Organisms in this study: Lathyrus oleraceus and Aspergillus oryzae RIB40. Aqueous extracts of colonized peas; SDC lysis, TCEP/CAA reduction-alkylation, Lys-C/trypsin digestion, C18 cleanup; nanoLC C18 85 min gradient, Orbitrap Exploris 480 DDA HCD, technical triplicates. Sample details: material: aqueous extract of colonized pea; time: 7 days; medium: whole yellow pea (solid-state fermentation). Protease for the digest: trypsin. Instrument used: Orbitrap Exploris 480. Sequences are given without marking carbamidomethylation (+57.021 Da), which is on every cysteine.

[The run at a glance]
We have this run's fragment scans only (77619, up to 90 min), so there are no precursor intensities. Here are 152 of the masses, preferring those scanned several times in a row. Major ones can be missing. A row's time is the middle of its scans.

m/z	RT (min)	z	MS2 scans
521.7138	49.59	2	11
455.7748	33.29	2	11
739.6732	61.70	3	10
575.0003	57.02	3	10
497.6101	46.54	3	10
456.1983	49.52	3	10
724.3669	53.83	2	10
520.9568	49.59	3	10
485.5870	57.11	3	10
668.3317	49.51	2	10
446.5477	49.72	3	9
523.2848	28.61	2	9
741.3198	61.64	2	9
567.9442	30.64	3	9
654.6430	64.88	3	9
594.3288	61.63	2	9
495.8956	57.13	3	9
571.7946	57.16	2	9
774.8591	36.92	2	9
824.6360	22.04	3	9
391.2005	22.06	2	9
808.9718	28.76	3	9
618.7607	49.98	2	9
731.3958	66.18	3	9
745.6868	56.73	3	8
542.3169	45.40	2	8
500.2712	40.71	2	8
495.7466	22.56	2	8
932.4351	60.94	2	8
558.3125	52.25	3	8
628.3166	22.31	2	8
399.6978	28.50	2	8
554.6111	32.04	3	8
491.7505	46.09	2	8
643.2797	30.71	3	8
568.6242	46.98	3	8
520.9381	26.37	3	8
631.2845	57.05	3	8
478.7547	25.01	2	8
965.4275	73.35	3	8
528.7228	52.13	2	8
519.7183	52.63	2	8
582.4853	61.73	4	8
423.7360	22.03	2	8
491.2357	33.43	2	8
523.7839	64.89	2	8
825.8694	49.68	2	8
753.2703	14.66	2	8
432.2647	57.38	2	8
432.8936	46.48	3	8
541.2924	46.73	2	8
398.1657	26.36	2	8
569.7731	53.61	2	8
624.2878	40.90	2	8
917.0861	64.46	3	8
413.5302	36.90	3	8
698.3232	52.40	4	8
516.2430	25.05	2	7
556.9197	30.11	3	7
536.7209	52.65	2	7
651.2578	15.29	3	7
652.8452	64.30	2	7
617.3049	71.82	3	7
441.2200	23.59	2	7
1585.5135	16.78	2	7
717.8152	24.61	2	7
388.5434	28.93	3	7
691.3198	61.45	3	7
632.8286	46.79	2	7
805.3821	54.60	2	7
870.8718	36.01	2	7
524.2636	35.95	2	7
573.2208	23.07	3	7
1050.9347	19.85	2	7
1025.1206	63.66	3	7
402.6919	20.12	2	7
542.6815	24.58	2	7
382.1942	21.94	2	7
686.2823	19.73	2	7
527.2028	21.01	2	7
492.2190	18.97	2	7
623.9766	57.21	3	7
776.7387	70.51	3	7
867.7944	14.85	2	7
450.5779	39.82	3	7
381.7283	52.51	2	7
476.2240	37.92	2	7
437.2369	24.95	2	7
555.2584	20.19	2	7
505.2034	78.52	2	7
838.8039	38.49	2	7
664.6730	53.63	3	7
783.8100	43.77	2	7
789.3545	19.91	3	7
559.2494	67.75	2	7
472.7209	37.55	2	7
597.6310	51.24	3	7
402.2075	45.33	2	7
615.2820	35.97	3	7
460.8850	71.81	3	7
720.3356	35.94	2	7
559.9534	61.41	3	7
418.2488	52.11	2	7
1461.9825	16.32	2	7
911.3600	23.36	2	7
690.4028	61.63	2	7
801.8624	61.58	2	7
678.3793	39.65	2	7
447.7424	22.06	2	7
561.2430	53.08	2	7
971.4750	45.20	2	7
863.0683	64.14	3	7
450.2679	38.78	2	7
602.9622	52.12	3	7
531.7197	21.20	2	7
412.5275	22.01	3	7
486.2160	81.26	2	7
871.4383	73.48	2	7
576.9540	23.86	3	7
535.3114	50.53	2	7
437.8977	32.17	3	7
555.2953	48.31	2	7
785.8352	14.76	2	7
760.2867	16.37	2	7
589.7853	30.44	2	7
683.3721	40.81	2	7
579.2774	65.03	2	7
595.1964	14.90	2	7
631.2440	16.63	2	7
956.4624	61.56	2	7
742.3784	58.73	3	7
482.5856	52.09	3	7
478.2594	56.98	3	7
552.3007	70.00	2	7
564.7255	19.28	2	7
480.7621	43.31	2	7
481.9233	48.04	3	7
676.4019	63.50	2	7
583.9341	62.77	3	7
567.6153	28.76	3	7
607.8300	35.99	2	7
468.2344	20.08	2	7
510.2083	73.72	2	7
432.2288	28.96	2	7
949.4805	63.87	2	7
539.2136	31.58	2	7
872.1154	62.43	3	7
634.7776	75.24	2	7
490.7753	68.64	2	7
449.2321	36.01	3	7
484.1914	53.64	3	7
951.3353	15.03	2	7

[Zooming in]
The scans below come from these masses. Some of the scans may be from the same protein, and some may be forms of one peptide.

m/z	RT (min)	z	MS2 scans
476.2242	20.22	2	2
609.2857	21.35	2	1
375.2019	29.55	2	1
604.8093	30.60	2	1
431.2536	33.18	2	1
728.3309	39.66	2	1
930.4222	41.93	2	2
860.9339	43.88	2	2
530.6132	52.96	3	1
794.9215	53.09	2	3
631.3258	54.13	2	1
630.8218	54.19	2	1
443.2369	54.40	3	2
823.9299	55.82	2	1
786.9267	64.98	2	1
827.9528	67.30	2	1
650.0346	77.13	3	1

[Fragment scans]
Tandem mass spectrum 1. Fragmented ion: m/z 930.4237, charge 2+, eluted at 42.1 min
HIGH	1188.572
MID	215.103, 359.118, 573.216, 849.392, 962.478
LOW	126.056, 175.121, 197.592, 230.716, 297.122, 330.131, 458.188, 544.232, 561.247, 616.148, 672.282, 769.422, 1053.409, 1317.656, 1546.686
ID: VDVDDQPEISQECGIR
Reliability: high
Lower-ranked matches: none
Source protein: Thioredoxin (AO090020000504, Q2U440)
Peak identities:
y1	175.121
b2	215.103
int. DVD	330.131
int. DDQ	359.118
int. VDDQ	458.188
b5	544.232
b6	672.282
y7	849.392
y8	962.478
y10	1188.572
y13	1546.686

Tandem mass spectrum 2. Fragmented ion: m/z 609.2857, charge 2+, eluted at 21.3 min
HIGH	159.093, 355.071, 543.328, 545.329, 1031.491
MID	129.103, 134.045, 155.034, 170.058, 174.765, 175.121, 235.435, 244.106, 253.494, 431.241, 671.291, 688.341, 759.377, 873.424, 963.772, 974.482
ID: WGTNAQEGAQR
Reliability: very high
Lower-ranked matches: none
Source protein: DNA, SC026 (AO090026000736, Q2UE73)
Peak identities:
imm(W)	159.093
y1	175.121
b2	244.106
y4	431.241
y6	688.341
y7	759.377
y8	873.424
y9	974.482
y10	1031.491

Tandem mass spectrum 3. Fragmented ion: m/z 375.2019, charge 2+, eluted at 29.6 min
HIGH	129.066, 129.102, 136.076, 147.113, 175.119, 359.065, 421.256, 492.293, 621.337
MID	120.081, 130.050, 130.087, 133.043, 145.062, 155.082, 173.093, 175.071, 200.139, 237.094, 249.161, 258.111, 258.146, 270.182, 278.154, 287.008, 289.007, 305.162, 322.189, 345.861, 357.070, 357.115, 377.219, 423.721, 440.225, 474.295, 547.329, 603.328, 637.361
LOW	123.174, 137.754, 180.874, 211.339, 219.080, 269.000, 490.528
ID: GAEAVFR
Reliability: high
Lower-ranked matches: none
Source protein: DNA, SC026 (AO090026000736, Q2UE73)
Peak identities:
imm(F)	120.081
b2	129.066
y1	175.119
b3	258.111
y2-NH3	305.162
y2	322.189
y3	421.256
y4	492.293
y5-H2O	603.328
y5	621.337

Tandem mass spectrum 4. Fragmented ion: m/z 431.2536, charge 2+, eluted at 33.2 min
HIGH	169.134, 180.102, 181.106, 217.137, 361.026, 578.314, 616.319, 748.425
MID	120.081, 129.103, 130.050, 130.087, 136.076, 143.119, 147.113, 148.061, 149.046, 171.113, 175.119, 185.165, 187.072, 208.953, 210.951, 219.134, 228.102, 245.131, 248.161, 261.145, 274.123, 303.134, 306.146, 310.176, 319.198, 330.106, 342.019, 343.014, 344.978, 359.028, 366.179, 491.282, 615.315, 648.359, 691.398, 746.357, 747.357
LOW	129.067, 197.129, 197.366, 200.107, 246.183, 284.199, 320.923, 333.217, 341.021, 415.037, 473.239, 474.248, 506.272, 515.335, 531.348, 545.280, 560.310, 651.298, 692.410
ID: LGLSSASVK
Reliability: very high
Lower-ranked matches: none
Source protein: DNA, SC026 (AO090026000736, Q2UE73)
Peak identities:
y1-H2O	129.103
y1-NH3	130.087
a2	143.119
y1	147.113
b2	171.113
y2	246.183
b3	284.199
y3	333.217
y5-NH3	474.248
y5	491.282
y6-H2O	560.310
y6	578.314
b7	616.319
y7	691.398
y8	748.425

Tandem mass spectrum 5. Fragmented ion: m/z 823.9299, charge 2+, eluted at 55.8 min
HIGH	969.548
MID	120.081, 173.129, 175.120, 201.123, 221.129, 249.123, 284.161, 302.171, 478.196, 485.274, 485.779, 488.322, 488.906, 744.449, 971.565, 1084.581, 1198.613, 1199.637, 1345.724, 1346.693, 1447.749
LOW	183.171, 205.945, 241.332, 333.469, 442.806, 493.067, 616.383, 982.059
ID: unidentified

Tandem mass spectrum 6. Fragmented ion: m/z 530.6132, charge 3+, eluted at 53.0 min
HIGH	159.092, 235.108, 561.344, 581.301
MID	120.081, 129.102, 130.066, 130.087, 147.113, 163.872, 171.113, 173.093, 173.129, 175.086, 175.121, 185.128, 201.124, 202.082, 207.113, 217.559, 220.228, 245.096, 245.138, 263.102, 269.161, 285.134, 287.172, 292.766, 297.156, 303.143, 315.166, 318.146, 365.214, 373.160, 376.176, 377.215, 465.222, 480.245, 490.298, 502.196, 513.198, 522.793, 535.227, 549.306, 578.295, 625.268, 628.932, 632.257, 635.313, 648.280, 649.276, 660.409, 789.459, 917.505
ID: GGSILPM(+15.99)QEVALTTR with an M+1 precursor
Reliability: high
Lower-ranked matches: none
Source protein: Alpha-glucosidase (agdA, Q12558)
Peak identities:
y1	175.121
b3	202.082
a4	287.172
b4-H2O	297.156
b4	315.166
y3	377.215
y4	490.298
int. PM(+15.99)QE	502.196
y10-CH4SO++	549.306
y5	561.344
y10++	581.301
y6	660.409
y7	789.459
y8	917.505

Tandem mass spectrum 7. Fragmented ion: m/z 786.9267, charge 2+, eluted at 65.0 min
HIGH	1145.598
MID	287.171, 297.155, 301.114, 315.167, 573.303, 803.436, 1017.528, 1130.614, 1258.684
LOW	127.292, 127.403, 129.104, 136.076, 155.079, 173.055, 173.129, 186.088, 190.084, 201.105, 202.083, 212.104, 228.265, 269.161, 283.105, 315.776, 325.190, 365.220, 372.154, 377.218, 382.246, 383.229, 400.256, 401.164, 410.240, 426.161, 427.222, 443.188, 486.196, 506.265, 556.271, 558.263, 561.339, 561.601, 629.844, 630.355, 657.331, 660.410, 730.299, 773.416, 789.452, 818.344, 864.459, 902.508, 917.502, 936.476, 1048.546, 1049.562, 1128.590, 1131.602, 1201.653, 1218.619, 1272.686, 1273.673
ID: GGSILPMQEVALTTR
Reliability: very high
Lower-ranked matches: none
Source protein: Alpha-glucosidase (agdA, Q12558)
Peak identities:
b3	202.083
a4	287.171
b4-H2O	297.155
b4	315.167
y3	377.218
b5-H2O	410.240
y5	561.339
y10++	573.303
y11++	629.844
y6	660.410
y7	789.452
y8	917.502
y9	1048.546
y10-NH3	1128.590
y10	1145.598
y11	1258.684
Probably mixed in: DGQAAIDVPSLEMVK (2+), giving b2 173.055, b3 301.114, b4 372.154, b5 443.188, y4 506.265, b6 556.271, y7 803.436, y8 902.508, y9 1017.528, y10 1130.614, y11 1201.653, y12 1272.686

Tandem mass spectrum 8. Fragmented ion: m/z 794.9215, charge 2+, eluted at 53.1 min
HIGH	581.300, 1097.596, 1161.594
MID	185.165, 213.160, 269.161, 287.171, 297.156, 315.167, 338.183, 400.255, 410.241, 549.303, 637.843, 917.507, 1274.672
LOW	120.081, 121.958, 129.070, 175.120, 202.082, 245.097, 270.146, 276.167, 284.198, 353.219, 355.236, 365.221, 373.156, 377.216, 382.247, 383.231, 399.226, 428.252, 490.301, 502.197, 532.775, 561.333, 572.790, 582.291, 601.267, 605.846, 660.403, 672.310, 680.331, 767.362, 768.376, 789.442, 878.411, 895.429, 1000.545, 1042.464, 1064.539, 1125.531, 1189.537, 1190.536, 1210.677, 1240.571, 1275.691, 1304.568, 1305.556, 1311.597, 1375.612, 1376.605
Compared with scan 7, the neutral mass is about 15.99 Da heavier. Shared peaks include scan 7's b3, b4, y3, y5, y6, y7 and y8. Moved by the same mass, divided by the ion's charge: that scan's y9 to 1064.539, y10 to 1161.594, y10++ to 581.300, y11 to 1274.672, y11++ to 637.843.
ID: GGSILPM(+15.99)QEVALTTR
Reliability: very high
Lower-ranked matches: none
Source protein: Alpha-glucosidase (agdA, Q12558)
Peak identities:
y1	175.120
b3	202.082
int. PM(+15.99)	245.097
y2	276.167
a4	287.171
b4-H2O	297.156
b4	315.167
int. PM(+15.99)Q	373.156
y3	377.216
a5	400.255
b5-H2O	410.241
b5	428.252
y4	490.301
int. PM(+15.99)QE	502.197
y9++	532.775
y10-CH4SO++	549.303
y5	561.333
y10-NH3++	572.790
y10++	581.300
int. PM(+15.99)QEV	601.267
y11-CH4SO++	605.846
y11++	637.843
y6	660.403
y7	789.442
y8	917.507
y9-CH4SO	1000.545
y9	1064.539
y10-CH4SO	1097.596
y10	1161.594
y11-CH4SO	1210.677
y11	1274.672
Probably mixed in: VLADFM(+15.99)QSVQDYR (2+), giving b2 213.160, b3 284.198, y2 338.183, b4 399.226, y7 895.429, y8 1042.464, y9 1189.537

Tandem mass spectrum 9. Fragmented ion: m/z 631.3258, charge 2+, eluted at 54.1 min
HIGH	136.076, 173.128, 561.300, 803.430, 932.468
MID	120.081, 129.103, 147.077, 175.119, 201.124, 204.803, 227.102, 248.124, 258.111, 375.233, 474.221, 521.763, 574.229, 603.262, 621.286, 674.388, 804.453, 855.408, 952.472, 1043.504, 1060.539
ID: SLQEEIADTVR with an M+1 precursor
Reliability: very high
Lower-ranked matches: none
Source protein: DNA, SC026 (AO090026000736, Q2UE73)
Peak identities:
a2	173.128
y1	175.119
b2	201.124
int. QE	258.111
y3	375.233
y9-H2O++	521.763
y5	561.300
y6	674.388
y7	803.430
y8	932.468
y9-NH3	1043.504
y9	1060.539

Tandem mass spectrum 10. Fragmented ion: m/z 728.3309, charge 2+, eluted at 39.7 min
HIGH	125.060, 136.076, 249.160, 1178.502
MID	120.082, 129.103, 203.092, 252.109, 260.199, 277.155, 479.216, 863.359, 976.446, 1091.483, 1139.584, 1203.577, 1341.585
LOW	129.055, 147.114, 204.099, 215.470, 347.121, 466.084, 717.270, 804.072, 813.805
ID: IYSDIDDEEDIK with an M+1 precursor
Reliability: very high
Lower-ranked matches: none
Source protein: DNA, SC026 (AO090026000736, Q2UE73)
Peak identities:
y1-H2O	129.103
imm(Y)	136.076
y1	147.114
a2	249.160
y2	260.199
b2	277.155
b4	479.216
y7	863.359
y8	976.446
y9	1091.483
y10	1178.502
y11	1341.585

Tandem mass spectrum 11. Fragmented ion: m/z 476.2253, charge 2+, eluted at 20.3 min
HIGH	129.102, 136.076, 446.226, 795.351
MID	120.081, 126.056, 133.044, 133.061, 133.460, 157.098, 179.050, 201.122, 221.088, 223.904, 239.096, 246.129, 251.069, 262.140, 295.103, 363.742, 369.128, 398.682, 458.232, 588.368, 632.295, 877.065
ID: GVYGEPSDK
Reliability: moderate
Lower-ranked matches: none
Source protein: DNA, SC026 (AO090026000736, Q2UE73), if the peptide is right
Peak identities:
a2	129.102
imm(Y)	136.076
b2	157.098
y2	262.140
y4	446.226
y6	632.295
y7	795.351

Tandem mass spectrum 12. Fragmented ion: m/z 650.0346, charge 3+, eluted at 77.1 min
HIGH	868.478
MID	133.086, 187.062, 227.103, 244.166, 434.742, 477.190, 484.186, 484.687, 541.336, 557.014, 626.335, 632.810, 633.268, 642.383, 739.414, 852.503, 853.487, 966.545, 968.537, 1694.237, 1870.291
ID: LIDHFILNLPETPLSPK with an M+1 precursor
Reliability: very high
Lower-ranked matches: none
Source protein: DNA, SC026 (AO090026000736, Q2UE73)
Peak identities:
int. PE	227.103
y2	244.166
y8++	434.742
y5	541.336
b5	626.335
y6	642.383
b6	739.414
b7	852.503
y8	868.478
b8	966.545

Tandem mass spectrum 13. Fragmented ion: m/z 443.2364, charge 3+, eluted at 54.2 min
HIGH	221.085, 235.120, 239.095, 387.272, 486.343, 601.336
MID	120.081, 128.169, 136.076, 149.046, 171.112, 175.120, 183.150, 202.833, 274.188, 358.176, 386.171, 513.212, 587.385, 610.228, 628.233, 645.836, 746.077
ID: HPDYDITVLVR
Reliability: very high
Lower-ranked matches: none
Source protein: DNA, SC026 (AO090026000736, Q2UE73)
Peak identities:
imm(Y)	136.076
y1	175.120
b2	235.120
y2	274.188
y3	387.272
y4	486.343
b4	513.212
y5	587.385
b5-H2O	610.228
b5	628.233

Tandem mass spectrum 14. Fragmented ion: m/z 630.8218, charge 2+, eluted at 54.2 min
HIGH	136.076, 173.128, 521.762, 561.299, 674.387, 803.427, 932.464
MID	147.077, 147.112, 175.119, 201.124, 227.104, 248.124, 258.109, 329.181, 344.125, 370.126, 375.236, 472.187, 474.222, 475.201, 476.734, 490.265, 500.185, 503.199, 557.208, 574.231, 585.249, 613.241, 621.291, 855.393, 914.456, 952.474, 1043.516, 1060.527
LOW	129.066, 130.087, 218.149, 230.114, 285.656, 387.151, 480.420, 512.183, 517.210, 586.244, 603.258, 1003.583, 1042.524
ID: SLQEEIADTVR
Reliability: very high
Lower-ranked matches: none
Source protein: DNA, SC026 (AO090026000736, Q2UE73)
Peak identities:
a2	173.128
y1	175.119
b2	201.124
int. QE-CO	230.114
int. QE	258.109
b3	329.181
y3	375.236
int. QEE	387.151
y4	490.265
y9-H2O++	521.762
y5	561.299
y6	674.387
y7	803.427
y8-H2O	914.456
y8	932.464
y9-H2O	1042.524
y9	1060.527

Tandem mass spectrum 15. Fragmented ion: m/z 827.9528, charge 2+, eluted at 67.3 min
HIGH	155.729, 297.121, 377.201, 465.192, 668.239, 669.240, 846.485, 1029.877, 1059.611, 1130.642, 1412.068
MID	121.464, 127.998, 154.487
ID: EANPLANVTVLGVTEK
Reliability: high
Lower-ranked matches: none
Source protein: Alpha-glucosidase (agdA, Q12558)
Peak identities:
b3-H2O	297.121
y3	377.201
y8	846.485
y10	1059.611
y11	1130.642

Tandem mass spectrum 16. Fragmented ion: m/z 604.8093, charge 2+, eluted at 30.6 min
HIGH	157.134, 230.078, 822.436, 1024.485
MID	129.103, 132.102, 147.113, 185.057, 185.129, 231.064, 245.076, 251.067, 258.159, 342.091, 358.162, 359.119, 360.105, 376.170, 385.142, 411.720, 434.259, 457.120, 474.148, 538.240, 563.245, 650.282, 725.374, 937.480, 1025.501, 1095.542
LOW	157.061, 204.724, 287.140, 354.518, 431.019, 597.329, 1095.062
ID: LASDPQYSSIK
Reliability: very high
Lower-ranked matches: none
Source protein: Thioredoxin (AO090020000504, Q2U440)
Peak identities:
y1-H2O	129.103
y1	147.113
a2	157.134
b2	185.129
y7++	411.720
y4	434.259
int. PQYSS	563.245
y5	597.329
y6	725.374
y7	822.436
y8	937.480
y9	1024.485
y10	1095.542

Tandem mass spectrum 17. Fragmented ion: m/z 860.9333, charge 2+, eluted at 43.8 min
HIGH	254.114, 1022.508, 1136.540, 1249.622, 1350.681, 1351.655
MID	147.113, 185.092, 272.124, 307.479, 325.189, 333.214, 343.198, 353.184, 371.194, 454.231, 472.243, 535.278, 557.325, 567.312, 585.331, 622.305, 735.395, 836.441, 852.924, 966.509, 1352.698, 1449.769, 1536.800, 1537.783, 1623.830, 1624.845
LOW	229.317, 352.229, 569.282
ID: PSSVTLNGETLSSDSVK
Reliability: very high
Lower-ranked matches: none
Source protein: Alpha-glucosidase (agdA, Q12558)
Peak identities:
y1	147.113
b2	185.092
b3-H2O	254.114
b3	272.124
y3	333.214
a4	343.198
b4-H2O	353.184
b4	371.194
b5-H2O	454.231
b5	472.243
y5	535.278
b6-H2O	567.312
b6	585.331
y6	622.305
y7	735.395
y8	836.441
y10	1022.508
y11	1136.540
y12	1249.622
y13	1350.681
y14	1449.769
y15	1536.800
y16	1623.830
y16 13C	1624.845

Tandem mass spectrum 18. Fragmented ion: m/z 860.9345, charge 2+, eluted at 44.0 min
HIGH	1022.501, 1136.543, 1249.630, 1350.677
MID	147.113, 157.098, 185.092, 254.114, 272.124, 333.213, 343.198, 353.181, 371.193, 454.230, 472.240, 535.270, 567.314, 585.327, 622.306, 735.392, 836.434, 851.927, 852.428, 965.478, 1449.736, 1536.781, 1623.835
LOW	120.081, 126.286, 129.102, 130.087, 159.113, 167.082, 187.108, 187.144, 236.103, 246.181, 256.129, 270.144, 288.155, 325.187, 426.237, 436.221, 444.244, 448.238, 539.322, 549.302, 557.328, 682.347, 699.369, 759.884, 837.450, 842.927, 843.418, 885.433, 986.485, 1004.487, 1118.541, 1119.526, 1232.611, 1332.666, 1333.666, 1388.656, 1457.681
Same precursor as scan 17 and at about the same time. Recurring here: scan 17's y6, y7, y8, y10, y11, y12, y13 and y15.
ID: PSSVTLNGETLSSDSVK
Reliability: very high
Lower-ranked matches: none
Source protein: Alpha-glucosidase (agdA, Q12558)
Peak identities:
y1-H2O	129.102
y1-NH3	130.087
y1	147.113
a2	157.098
int. SV-CO	159.113
b2-H2O	167.082
b2	185.092
int. SV	187.108
y2	246.181
b3-H2O	254.114
int. SVT-H2O	270.144
b3	272.124
int. SVT	288.155
y3	333.213
a4	343.198
b4-H2O	353.181
b4	371.193
a5	444.244
y4	448.238
b5-H2O	454.230
b5	472.240
y5	535.270
a6	557.328
b6-H2O	567.314
b6	585.327
y6	622.306
b7-NH3	682.347
b7	699.369
y7	735.392
y15-H2O++	759.884
y8	836.434
prec-H2O++	851.927
prec-NH3++	852.428
b9	885.433
y9	965.478
b10	986.485
y10-H2O	1004.487
y10	1022.501
y11-H2O	1118.541
y11-NH3	1119.526
y11	1136.543
y12-NH3	1232.611
y12	1249.630
y13-H2O	1332.666
y13-H2O 13C	1333.666
y13	1350.677
b14	1388.656
y14	1449.736
b15-H2O	1457.681
y15	1536.781

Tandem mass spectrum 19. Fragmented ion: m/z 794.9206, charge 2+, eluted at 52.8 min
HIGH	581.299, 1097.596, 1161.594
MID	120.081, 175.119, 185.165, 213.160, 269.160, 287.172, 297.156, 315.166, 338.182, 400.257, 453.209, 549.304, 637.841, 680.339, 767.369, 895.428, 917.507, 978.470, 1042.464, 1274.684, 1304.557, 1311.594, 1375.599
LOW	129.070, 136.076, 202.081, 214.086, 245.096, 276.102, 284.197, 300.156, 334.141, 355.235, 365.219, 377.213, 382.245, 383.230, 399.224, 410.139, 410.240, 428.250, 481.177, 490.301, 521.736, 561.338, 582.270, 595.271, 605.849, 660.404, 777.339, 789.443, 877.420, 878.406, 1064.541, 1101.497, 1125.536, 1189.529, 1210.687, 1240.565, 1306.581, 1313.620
Same precursor as scan 8 and at about the same time. Shared peaks include scan 8's y6, y7, y8, y9, y10, y10++, y11 and y11++.
ID: GGSILPM(+15.99)QEVALTTR
Reliability: very high
Lower-ranked matches: none
Source protein: Alpha-glucosidase (agdA, Q12558)
Peak identities:
y1	175.119
b3	202.081
a4	287.172
b4-H2O	297.156
int. EVA	300.156
b4	315.166
y3	377.213
a5	400.257
b5-H2O	410.240
b5	428.250
y4	490.301
y10-CH4SO++	549.304
y5	561.338
y10++	581.299
y11++	637.841
y6	660.404
y7	789.443
y8	917.507
y9	1064.541
y10-CH4SO	1097.596
y10	1161.594
y11-CH4SO	1210.687
y11	1274.684
Probably mixed in: VLADFM(+15.99)QSVQDYR (2+), giving b2 213.160, b3 284.197, y2 338.182, b4 399.224, y3 453.209, y5 680.339, y6 767.369, y7 895.428, y8 1042.464, y9 1189.529, y10 1304.557, y11 1375.599

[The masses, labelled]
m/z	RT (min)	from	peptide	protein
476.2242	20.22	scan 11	GVYGEPSDK (uncertain)	DNA, SC026 (Q2UE73), if the peptide is right
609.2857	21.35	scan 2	WGTNAQEGAQR	DNA, SC026 (Q2UE73)
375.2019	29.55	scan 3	GAEAVFR	DNA, SC026 (Q2UE73)
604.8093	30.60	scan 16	LASDPQYSSIK	Thioredoxin (Q2U440)
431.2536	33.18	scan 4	LGLSSASVK	DNA, SC026 (Q2UE73)
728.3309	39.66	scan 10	IYSDIDDEEDIK with an M+1 precursor	DNA, SC026 (Q2UE73)
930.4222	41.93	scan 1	VDVDDQPEISQECGIR	Thioredoxin (Q2U440)
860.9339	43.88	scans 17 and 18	PSSVTLNGETLSSDSVK	agdA
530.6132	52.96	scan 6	GGSILPM(+15.99)QEVALTTR with an M+1 precursor	agdA
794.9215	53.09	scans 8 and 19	GGSILPM(+15.99)QEVALTTR	agdA
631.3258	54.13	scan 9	SLQEEIADTVR with an M+1 precursor	DNA, SC026 (Q2UE73)
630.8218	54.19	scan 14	SLQEEIADTVR	DNA, SC026 (Q2UE73)
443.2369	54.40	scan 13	HPDYDITVLVR	DNA, SC026 (Q2UE73)
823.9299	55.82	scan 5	no label	-
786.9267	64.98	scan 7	GGSILPMQEVALTTR	agdA
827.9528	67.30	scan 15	EANPLANVTVLGVTEK	agdA
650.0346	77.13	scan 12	LIDHFILNLPETPLSPK with an M+1 precursor	DNA, SC026 (Q2UE73)

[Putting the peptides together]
- Scans 1 and 16: 2 peptides of Thioredoxin (AO090020000504, Q2U440). These scans cover residues 45-55 and 59-74 of its 107 residues.
- Scans 2, 3, 4, 9, 10, 12, 13 and 14: 7 peptides of DNA, SC026 (AO090026000736, Q2UE73). These scans cover residues 25-35, 83-89, 128-139, 150-166, 270-278, 296-306 and 319-329 of its 340 residues. Scan 11 may belong here too.
- Scans 6, 7, 8, 15, 17, 18 and 19: 3 peptides of Alpha-glucosidase (agdA, Q12558). These scans cover residues 851-865 and 923-955 of its 985 residues.